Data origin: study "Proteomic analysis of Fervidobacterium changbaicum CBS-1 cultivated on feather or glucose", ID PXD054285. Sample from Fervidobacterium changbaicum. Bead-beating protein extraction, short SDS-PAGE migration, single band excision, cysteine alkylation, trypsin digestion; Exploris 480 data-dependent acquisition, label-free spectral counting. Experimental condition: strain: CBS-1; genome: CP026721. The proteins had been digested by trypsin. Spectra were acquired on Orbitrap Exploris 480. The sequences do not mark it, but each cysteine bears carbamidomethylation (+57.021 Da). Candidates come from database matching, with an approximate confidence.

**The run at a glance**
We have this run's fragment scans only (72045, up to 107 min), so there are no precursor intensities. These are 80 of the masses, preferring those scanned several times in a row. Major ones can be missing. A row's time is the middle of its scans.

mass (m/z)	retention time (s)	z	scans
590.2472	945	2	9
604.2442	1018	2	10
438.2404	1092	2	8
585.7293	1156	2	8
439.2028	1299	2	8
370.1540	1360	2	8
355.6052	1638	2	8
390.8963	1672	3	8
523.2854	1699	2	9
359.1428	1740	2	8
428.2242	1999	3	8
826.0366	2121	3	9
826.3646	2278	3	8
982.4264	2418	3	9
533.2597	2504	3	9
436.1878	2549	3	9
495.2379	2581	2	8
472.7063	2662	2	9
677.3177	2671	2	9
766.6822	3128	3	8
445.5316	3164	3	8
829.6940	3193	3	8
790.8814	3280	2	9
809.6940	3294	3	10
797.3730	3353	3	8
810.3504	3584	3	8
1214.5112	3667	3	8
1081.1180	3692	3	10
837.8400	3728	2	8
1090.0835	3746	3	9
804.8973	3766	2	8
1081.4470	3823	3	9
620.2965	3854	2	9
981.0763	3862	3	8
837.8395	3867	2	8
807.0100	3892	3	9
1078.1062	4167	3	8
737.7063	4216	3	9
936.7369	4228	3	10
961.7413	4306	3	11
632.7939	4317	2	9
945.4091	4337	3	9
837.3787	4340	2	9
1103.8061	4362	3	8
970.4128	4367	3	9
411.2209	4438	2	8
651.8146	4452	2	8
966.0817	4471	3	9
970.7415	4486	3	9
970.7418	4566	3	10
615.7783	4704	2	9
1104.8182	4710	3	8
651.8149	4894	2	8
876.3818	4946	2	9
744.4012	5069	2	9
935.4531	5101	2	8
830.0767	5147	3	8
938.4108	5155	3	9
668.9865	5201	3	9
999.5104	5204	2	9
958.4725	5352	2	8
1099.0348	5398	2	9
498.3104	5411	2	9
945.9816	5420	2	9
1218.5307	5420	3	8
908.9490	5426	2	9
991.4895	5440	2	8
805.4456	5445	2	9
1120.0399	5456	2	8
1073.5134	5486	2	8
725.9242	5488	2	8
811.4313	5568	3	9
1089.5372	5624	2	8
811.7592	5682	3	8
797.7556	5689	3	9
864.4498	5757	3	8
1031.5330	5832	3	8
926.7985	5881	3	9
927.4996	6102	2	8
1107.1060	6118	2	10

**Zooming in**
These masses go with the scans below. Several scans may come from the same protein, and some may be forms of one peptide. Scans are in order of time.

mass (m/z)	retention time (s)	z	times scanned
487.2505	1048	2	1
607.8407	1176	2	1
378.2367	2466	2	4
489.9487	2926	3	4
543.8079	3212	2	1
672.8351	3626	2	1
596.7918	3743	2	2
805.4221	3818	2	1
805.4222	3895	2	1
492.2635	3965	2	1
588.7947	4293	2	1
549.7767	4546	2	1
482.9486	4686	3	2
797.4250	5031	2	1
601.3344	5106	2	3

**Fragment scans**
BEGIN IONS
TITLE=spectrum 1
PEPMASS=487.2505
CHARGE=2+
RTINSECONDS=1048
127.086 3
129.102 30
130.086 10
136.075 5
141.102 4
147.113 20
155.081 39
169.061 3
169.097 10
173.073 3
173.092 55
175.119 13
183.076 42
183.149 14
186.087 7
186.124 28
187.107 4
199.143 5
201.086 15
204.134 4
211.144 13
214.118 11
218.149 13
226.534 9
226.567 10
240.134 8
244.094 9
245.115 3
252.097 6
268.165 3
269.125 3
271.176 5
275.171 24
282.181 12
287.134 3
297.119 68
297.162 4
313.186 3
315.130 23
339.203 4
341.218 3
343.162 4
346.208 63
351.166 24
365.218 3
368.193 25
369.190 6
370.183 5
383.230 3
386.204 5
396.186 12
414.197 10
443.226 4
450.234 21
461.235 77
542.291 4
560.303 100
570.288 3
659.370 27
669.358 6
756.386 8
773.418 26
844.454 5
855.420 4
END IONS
Annotation: y1-H2O at 129.102, y1-NH3 at 130.086, y1 at 147.113, a2 at 173.092, b2-H2O at 183.076, AN internal at 186.087, NV-CO internal at 186.124, VV internal at 199.143, b2 at 201.086, NV internal at 214.118, y2 at 218.149, DAG internal at 244.094, y3 at 275.171, a3 at 287.134, b3-H2O at 297.119, NVV internal at 313.186, b3 at 315.130, VDAG internal at 343.162, y4 at 346.208, a4 at 386.204, b4-H2O at 396.186, b4 at 414.197, y5-H2O at 443.226, y5 at 461.235, y6-H2O at 542.291, y6 at 560.303, y7 at 659.370, y8-NH3 at 756.386, y8 at 773.418, y9 at 844.454
Assignment: EANVVDAGAK (0.99)

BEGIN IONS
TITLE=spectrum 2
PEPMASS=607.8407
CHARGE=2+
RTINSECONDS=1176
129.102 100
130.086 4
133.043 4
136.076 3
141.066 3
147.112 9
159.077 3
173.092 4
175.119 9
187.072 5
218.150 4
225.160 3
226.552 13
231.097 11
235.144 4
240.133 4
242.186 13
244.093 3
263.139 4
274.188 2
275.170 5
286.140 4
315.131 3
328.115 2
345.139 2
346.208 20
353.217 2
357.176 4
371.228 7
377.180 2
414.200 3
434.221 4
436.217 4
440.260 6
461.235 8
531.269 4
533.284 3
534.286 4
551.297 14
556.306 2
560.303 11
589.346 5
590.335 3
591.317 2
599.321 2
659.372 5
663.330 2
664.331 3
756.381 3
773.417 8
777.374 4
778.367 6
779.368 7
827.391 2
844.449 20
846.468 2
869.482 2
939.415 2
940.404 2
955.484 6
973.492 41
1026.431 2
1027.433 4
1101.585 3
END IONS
Compared with scan 1, the neutral mass is about 241.18 Da heavier. Shared peaks include scan 1's y2, y3, y4, y5, y6, y7, y8 and y9. Moved by the same mass: that scan's b3 to 556.306 (b5 here).
Annotation: y1-H2O at 129.102, y1-NH3 at 130.086, y1 at 147.112, DA-CO internal at 159.077, DA internal at 187.072, y2 at 218.150, b2-NH3 at 225.160, b2 at 242.186, DAG internal at 244.093, y3 at 275.170, VDA internal at 286.140, EAN internal at 315.131, y4 at 346.208, b3-H2O at 353.217, b3 at 371.228, EANV internal at 414.200, y5 at 461.235, y11 2+ at 551.297, b5 at 556.306, y6 at 560.303, precursor-NH3 2+ at 599.321, y7 at 659.372, y8-NH3 at 756.381, y8 at 773.417, y9 at 844.449, b8 at 869.482, y10-H2O at 955.484, y10 at 973.492, y11 at 1101.585
Assignment: LKEANVVDAGAK (0.99)

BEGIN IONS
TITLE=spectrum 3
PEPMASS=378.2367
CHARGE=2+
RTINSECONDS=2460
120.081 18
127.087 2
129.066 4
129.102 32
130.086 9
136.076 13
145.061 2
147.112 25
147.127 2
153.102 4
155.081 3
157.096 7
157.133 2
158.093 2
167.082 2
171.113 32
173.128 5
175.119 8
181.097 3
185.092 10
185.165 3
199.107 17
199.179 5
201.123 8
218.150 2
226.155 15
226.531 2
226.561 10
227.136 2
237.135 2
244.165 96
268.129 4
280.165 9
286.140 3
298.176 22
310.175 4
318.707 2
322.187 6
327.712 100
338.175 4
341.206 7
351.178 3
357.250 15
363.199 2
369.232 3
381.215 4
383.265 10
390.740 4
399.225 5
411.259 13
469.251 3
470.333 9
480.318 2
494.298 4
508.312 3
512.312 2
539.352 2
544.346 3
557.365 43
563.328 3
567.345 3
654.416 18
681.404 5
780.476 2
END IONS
Annotation: y1-H2O at 129.102, y1-NH3 at 130.086, y1 at 147.112, PS-CO internal at 157.096, PS-H2O internal at 167.082, a2 at 171.113, SL-CO internal at 173.128, b2-H2O at 181.097, PS internal at 185.092, b2 at 199.107, SL internal at 201.123, y2-H2O at 226.155, y2-NH3 at 227.136, y2 at 244.165, b3-H2O at 268.129, PSL-H2O internal at 280.165, b3 at 286.140, PSL internal at 298.176, y6-H2O 2+ at 318.707, y6 2+ at 327.712, y3 at 357.250, precursor-H2O 2+ at 369.232, b4-H2O at 381.215, b4 at 399.225, PSLL internal at 411.259, y4 at 470.333, b5-H2O at 494.298, PSLLP internal at 508.312, b5 at 512.312, y5-H2O at 539.352, y5 at 557.365, y6 at 654.416
Assignment: TPSLLPK (0.99)

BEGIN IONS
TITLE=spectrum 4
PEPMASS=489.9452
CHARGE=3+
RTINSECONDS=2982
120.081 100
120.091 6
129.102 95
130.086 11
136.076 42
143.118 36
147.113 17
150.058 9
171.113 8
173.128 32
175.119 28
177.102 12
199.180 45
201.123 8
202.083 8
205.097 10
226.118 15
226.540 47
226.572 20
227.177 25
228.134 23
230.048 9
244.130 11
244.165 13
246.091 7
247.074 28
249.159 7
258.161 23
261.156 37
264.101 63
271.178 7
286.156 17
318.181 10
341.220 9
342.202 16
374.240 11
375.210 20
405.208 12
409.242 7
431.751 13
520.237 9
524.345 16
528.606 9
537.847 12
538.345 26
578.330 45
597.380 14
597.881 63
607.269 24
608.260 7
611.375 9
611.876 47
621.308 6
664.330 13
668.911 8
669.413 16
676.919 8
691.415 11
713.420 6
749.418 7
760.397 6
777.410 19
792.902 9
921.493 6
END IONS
Annotation: immonium F at 120.081, y1-H2O at 129.102, y1-NH3 at 130.086, immonium Y at 136.076, y1 at 147.113, y2-NH3 at 244.130, y2 at 261.156, LGF internal at 318.181, y3 at 374.240, y5 at 578.330, y6 at 691.415, a6 at 749.418, b6-NH3 at 760.397, b6 at 777.410
Assignment: IKKDEYLGFLNK (0.90)

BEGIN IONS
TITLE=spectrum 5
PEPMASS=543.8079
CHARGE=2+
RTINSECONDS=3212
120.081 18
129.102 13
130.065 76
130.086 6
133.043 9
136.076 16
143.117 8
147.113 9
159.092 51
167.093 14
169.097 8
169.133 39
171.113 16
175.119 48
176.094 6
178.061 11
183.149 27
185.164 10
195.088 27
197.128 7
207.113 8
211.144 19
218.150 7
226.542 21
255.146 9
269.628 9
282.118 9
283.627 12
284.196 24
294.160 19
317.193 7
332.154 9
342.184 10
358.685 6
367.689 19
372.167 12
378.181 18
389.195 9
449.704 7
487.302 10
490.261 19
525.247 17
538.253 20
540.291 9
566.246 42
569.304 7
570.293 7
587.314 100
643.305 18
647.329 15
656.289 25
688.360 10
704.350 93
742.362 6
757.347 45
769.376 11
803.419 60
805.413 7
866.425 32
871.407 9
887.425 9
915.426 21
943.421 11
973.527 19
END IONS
Annotation: immonium C(cam) at 133.043, a2 at 143.117, b2 at 171.113, y1 at 175.119, b3 at 284.196, y3 at 317.193, y5 at 487.302, y6 at 647.329, y7 at 704.350, y8 at 803.419, y10 at 973.527
Assignment: LGIVGCGIAAR (0.99)
Looks chimeric with: GHSFHPVPIMFCAK [z=3] - y1 at 147.113, b2 at 195.088, y2 at 218.150, b3 at 282.118, y3 at 378.181, y4 at 525.247, b5 at 566.246, y5 at 656.289, y6 at 769.376, y7 at 866.425

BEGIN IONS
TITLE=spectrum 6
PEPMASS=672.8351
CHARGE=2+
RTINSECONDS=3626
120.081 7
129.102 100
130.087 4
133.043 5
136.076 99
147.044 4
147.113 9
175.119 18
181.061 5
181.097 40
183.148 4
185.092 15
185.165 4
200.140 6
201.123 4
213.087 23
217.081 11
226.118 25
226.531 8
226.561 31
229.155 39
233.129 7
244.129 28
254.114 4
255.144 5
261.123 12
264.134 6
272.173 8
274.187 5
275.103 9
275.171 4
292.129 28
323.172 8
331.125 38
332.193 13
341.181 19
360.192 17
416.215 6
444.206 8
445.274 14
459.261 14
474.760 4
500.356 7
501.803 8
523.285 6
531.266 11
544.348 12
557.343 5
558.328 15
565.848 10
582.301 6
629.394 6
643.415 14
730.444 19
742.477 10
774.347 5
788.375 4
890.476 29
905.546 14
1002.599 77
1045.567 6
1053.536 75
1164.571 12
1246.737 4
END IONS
Annotation: immonium C(cam) at 133.043, immonium Y at 136.076, y1 at 175.119, a2 at 264.134, y2 at 274.187, b2-NH3 at 275.103, b2 at 292.129, y4 at 500.356, y9-H2O 2+ at 582.301, y5 at 629.394, y6 at 730.444, y7 at 890.476, y8 at 1053.536, y9-NH3 at 1164.571
Assignment: YQYCTELIVR (0.99)

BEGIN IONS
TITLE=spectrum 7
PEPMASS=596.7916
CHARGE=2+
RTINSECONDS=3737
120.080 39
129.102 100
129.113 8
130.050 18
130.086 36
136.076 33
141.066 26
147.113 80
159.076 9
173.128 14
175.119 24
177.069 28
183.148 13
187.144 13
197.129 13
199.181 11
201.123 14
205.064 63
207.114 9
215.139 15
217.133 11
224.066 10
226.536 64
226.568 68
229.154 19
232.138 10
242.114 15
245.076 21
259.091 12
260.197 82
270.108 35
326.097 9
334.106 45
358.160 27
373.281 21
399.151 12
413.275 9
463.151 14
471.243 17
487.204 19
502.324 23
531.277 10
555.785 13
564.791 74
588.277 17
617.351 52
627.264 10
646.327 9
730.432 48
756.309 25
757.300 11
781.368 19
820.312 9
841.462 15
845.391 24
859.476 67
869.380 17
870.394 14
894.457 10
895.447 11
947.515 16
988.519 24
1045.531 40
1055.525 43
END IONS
Annotation: y1-H2O at 129.102, y1-NH3 at 130.086, b2-CH4SO at 141.066, y1 at 147.113, a2 at 177.069, b2 at 205.064, y2 at 260.197, b3-CH4SO at 270.108, b3 at 334.106, EID internal at 358.160, y3 at 373.281, b4-CH4SO at 399.151, b4 at 463.151, IDEI internal at 471.243, EEID internal at 487.204, y4 at 502.324, precursor-CH4SO 2+ at 564.791, precursor-NH3 2+ at 588.277, y5 at 617.351, b6-CH4SO at 627.264, y6 at 730.432, b7-CH4SO at 756.309, y7-H2O at 841.462, y7 at 859.476, y8 at 988.519, y9 at 1045.531
Assignment: M(+15.99)GEEIDEILK (0.99)

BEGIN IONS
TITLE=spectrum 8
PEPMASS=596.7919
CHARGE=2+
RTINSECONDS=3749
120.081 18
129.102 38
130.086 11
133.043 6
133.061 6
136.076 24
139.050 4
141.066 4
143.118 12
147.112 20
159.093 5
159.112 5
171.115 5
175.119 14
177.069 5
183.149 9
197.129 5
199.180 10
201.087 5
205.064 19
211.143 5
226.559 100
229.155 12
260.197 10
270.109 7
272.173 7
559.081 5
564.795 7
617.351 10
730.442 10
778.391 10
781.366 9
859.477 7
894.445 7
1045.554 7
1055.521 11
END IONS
The same precursor as scan 7 and at about the same time. Shared peaks include scan 7's b2, y1, y2, y5 and y7.
Annotation: y1-H2O at 129.102, y1-NH3 at 130.086, b2-CH4SO at 141.066, y1 at 147.112, a2 at 177.069, b2 at 205.064, y2 at 260.197, b3-CH4SO at 270.109, precursor-CH4SO 2+ at 564.795, y5 at 617.351, y7 at 859.477
Assignment: M(+15.99)GEEIDEILK (0.99)

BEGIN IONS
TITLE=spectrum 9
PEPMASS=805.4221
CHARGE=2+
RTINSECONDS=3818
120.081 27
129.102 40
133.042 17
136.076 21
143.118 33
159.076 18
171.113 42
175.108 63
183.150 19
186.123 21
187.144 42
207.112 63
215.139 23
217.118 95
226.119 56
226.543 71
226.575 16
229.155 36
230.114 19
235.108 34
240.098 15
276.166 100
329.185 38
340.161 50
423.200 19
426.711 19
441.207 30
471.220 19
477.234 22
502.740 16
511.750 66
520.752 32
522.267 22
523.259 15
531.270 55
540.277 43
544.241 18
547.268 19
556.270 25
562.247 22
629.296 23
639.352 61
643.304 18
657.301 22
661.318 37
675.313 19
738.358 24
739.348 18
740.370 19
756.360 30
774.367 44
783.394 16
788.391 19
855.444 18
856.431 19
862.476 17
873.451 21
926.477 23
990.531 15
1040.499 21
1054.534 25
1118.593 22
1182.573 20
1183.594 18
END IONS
Annotation: immonium Y at 136.076, a2 at 187.144, b2 at 215.139, b3 at 329.185, y6 at 740.370, y8-CH4SO at 862.476, y8 at 926.477, y9-CH4SO at 990.531, y9 at 1054.534, y10-CH4SO at 1118.593, y10 at 1182.573
Assignment: TINVQQSVAAM(+15.99)IYR (0.90)

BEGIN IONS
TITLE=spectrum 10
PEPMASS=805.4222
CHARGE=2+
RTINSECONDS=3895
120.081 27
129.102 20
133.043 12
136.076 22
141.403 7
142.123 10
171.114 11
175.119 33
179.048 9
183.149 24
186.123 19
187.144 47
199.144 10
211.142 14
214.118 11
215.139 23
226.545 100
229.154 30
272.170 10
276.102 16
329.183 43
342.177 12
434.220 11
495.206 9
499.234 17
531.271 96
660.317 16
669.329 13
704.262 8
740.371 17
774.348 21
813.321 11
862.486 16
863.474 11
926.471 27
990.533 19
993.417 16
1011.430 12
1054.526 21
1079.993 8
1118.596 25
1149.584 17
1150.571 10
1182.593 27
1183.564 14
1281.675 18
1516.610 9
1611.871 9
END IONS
Same precursor as scan 9. Shared peaks include that scan's b2, b3, y6, y8, y9 and y10.
Annotation: immonium Y at 136.076, y1 at 175.119, a2 at 187.144, b2 at 215.139, b3 at 329.183, NVQ internal at 342.177, y5 at 669.329, y6 at 740.371, y8 at 926.471, y9-CH4SO at 990.533, y9 at 1054.526, y10-CH4SO at 1118.596, y10 at 1182.593, y11 at 1281.675
Assignment: TINVQQSVAAM(+15.99)IYR (0.99)

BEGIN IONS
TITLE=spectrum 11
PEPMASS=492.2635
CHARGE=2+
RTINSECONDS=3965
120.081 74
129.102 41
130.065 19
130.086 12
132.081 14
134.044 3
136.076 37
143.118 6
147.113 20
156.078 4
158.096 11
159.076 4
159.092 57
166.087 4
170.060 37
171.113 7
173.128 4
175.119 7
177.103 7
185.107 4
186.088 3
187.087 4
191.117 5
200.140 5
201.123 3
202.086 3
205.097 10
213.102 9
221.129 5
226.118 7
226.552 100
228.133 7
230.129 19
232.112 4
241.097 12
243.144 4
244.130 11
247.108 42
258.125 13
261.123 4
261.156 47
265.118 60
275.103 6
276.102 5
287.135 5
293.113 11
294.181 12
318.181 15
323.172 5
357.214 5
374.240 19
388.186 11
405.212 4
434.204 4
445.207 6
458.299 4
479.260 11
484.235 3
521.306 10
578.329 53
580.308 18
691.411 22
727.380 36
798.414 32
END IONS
Compared with scan 4, this peptide measures about 484.30 Da lighter. Shared peaks include scan 4's y1, y2, y3, y5 and y6. Shifted by that mass: that scan's b6 to 293.113 (b2 here).
Annotation: immonium F at 120.081, y1-H2O at 129.102, y1-NH3 at 130.086, immonium Y at 136.076, y1 at 147.113, y2-H2O at 243.144, y2-NH3 at 244.130, y2 at 261.156, a2 at 265.118, b2-H2O at 275.103, b2 at 293.113, LGF internal at 318.181, y3-NH3 at 357.214, y3 at 374.240, b3-H2O at 388.186, b4-H2O at 445.207, y4 at 521.306, y5 at 578.329, y6 at 691.411
Assignment: EYLGFLNK (0.99)

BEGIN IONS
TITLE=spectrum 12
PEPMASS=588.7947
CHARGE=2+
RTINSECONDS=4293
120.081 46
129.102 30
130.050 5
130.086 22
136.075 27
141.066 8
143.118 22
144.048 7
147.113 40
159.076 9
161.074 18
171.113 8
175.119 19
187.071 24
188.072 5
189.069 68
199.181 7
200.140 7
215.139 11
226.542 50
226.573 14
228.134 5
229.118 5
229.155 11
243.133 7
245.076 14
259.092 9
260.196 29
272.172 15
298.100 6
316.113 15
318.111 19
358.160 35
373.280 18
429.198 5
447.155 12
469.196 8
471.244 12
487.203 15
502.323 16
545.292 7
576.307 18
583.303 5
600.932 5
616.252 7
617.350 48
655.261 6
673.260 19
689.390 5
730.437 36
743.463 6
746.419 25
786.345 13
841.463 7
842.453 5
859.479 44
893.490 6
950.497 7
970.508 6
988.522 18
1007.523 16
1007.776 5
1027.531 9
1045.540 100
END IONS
Against scan 7, this peptide measures about 15.99 Da lighter. Recurring here: that scan's y2, y3, y4, y5, y6, y7, y8 and y9. Moved by the same mass: that scan's b2 to 189.069, b3 to 318.111, b4 to 447.155.
Annotation: y1-H2O at 129.102, y1-NH3 at 130.086, y1 at 147.113, GE-CO internal at 159.076, a2 at 161.074, GE internal at 187.071, GE internal iso1 at 188.072, b2 at 189.069, EI-CO internal at 215.139, ID internal at 229.118, EI internal at 243.133, DE internal at 245.076, EE internal at 259.092, y2 at 260.196, GEE internal at 316.113, b3 at 318.111, EID internal at 358.160, y3 at 373.280, GEEI internal at 429.198, b4 at 447.155, IDEI internal at 471.244, EEID internal at 487.203, y4 at 502.323, y5 at 617.350, y6 at 730.437, y7-H2O at 841.463, y7-NH3 at 842.453, y7 at 859.479, y8-H2O at 970.508, y8 at 988.522, y9-H2O at 1027.531, y9 at 1045.540
Assignment: MGEEIDEILK (0.99)

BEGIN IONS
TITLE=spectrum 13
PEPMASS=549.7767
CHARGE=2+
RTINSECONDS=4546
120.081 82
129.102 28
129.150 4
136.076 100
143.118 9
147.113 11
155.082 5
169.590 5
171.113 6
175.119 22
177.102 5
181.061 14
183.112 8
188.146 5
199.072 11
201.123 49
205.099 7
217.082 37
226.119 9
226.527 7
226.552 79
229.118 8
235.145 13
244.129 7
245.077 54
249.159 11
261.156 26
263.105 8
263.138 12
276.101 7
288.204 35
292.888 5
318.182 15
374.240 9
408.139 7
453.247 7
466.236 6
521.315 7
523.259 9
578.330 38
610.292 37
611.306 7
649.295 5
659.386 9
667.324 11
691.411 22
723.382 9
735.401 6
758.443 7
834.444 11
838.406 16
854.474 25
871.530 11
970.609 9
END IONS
Relative to scan 11, this peptide measures about 115.03 Da heavier. The peaks in common include that scan's y1, y2, y3, y4, y5 and y6. Shifted by that mass: scan 11's b2 to 408.139 (b3 here).
Annotation: immonium F at 120.081, y1-H2O at 129.102, immonium Y at 136.076, LG-CO internal at 143.118, y1 at 147.113, LG internal at 171.113, GF-CO internal at 177.102, GF internal at 205.099, a2 at 217.082, y2-NH3 at 244.129, b2 at 245.077, y2 at 261.156, LGF internal at 318.182, y3 at 374.240, b3 at 408.139, y4 at 521.315, y5 at 578.330, y6 at 691.411, b7 at 838.406, y7 at 854.474
Assignment: DEYLGFLNK (0.99)

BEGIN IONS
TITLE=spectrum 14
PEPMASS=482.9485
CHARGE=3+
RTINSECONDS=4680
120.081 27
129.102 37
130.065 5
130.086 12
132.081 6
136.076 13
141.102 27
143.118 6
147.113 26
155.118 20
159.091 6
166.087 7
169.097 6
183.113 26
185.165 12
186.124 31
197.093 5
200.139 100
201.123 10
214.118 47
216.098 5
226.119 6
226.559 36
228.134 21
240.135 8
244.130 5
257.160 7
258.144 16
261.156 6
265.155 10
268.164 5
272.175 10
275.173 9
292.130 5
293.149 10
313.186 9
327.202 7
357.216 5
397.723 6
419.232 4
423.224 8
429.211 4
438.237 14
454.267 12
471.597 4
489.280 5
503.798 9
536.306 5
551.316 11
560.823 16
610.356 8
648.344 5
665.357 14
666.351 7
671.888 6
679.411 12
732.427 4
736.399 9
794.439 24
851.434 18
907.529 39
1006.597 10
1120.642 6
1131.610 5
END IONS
Annotation: y1-H2O at 129.102, y1-NH3 at 130.086, immonium Y at 136.076, y1 at 147.113, VN-CO internal at 186.124, a2 at 200.139, VN internal at 214.118, b2 at 228.134, DK internal at 244.130, y2-H2O at 257.160, y2-NH3 at 258.144, y2 at 275.173, YQ internal at 292.130, VNV internal at 313.186, b3 at 327.202, LDK internal at 357.216, y6 2+ at 397.723, y3 at 438.237, y7 2+ at 454.267, y8 2+ at 503.798, y4 at 551.316, y9 2+ at 560.823, y10 2+ at 610.356, y5 at 679.411, y6 at 794.439, y7 at 907.529, y8 at 1006.597, y9 at 1120.642
Assignment: NLVNVLDKLYQK (0.99)
Looks chimeric with: IWEIFEK [z=2] - y3 at 423.224, b3 at 429.211, y4 at 536.306, y6 at 851.434

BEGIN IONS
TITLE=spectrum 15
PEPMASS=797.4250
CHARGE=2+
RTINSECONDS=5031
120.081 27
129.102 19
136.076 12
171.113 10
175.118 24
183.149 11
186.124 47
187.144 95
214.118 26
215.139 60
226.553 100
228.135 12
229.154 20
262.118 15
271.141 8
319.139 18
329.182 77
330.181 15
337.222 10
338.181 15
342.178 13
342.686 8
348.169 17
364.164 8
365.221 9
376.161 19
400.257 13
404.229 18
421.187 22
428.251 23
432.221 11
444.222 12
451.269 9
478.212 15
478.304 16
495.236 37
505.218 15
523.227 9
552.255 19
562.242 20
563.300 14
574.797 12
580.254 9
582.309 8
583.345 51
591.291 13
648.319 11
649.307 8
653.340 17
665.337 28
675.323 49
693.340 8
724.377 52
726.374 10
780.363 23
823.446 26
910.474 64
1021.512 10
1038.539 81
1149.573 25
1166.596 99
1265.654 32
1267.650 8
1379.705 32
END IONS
Compared with scan 9, the neutral mass is about 15.99 Da lighter. The peaks in common include that scan's b2 and b3. Shifted by that mass: scan 9's y6 to 724.377, y8 to 910.474, y9 to 1038.539, y10 to 1166.596.
Annotation: immonium Y at 136.076, VA internal at 171.113, y1 at 175.118, NV-CO internal at 186.124, a2 at 187.144, NV internal at 214.118, b2 at 215.139, IN internal at 228.135, b3 at 329.182, y2 at 338.181, NVQ internal at 342.178, a4 at 400.257, b4 at 428.251, y3 at 451.269, y10-H2O 2+ at 574.797, y4 at 582.309, y5 at 653.340, y6 at 724.377, y7 at 823.446, y8 at 910.474, y9-NH3 at 1021.512, y9 at 1038.539, y10-NH3 at 1149.573, y10 at 1166.596, y11 at 1265.654, y12 at 1379.705
Assignment: TINVQQSVAAMIYR (0.99)

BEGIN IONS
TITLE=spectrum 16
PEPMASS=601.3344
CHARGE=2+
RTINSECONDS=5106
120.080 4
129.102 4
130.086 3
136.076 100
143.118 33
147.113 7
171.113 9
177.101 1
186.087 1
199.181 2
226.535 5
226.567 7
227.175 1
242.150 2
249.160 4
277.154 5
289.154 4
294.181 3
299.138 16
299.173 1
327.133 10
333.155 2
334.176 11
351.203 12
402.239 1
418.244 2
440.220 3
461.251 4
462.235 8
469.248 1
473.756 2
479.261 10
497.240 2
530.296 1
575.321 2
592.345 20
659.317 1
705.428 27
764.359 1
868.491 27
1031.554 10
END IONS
Annotation: immonium F at 120.080, y1-H2O at 129.102, y1-NH3 at 130.086, immonium Y at 136.076, a2 at 143.118, y1 at 147.113, b2 at 171.113, QG internal at 186.087, II-CO internal at 199.181, II internal at 227.175, IQ internal at 242.150, y2-NH3 at 277.154, y2 at 294.181, YY-CO internal at 299.138, IQG internal at 299.173, YY internal at 327.133, QGF internal at 333.155, b3 at 334.176, y3 at 351.203, LYY internal at 440.220, y4-H2O at 461.251, y4-NH3 at 462.235, a4 at 469.248, y4 at 479.261, b4 at 497.240, y5-NH3 at 575.321, y5 at 592.345, y6 at 705.428, y7 at 868.491, y8 at 1031.554
Assignment: GLYYIIQGFK (0.99)

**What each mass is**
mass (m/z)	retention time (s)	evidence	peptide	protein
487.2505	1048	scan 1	EANVVDAGAK	DAK2 domain-containing protein (A0ABX5QTW3)
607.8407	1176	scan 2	LKEANVVDAGAK	DAK2 domain-containing protein (A0ABX5QTW3)
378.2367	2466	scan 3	TPSLLPK	DAK2 domain-containing protein (A0ABX5QTW3)
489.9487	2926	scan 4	IKKDEYLGFLNK	DAK2 domain-containing protein (A0ABX5QTW3)
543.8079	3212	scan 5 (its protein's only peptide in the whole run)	LGIVGCGIAAR	Gfo/Idh/MocA family oxidoreductase (A0ABX5QUU5) (rests on one peptide)
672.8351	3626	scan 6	YQYCTELIVR	DAK2 domain-containing protein (A0ABX5QTW3)
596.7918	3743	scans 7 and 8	M(+15.99)GEEIDEILK	DAK2 domain-containing protein (A0ABX5QTW3)
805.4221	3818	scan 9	TINVQQSVAAM(+15.99)IYR	DAK2 domain-containing protein (A0ABX5QTW3)
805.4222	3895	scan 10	TINVQQSVAAM(+15.99)IYR	DAK2 domain-containing protein (A0ABX5QTW3)
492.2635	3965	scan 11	EYLGFLNK	DAK2 domain-containing protein (A0ABX5QTW3)
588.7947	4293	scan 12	MGEEIDEILK	DAK2 domain-containing protein (A0ABX5QTW3)
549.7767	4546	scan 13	DEYLGFLNK	DAK2 domain-containing protein (A0ABX5QTW3)
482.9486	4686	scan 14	NLVNVLDKLYQK	DAK2 domain-containing protein (A0ABX5QTW3)
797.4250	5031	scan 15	TINVQQSVAAMIYR	DAK2 domain-containing protein (A0ABX5QTW3)
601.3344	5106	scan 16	GLYYIIQGFK	DAK2 domain-containing protein (A0ABX5QTW3)

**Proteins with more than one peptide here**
- Scans 1, 2, 3, 4, 6, 7, 8, 9, 10, 11, 12, 13, 14, 15 and 16: 11 peptides of DAK2 domain-containing protein (CBS1_08250, A0ABX5QTW3). These scans cover residues 170-198, 229-238, 402-425, 453-464 and 472-483 of its 538 residues.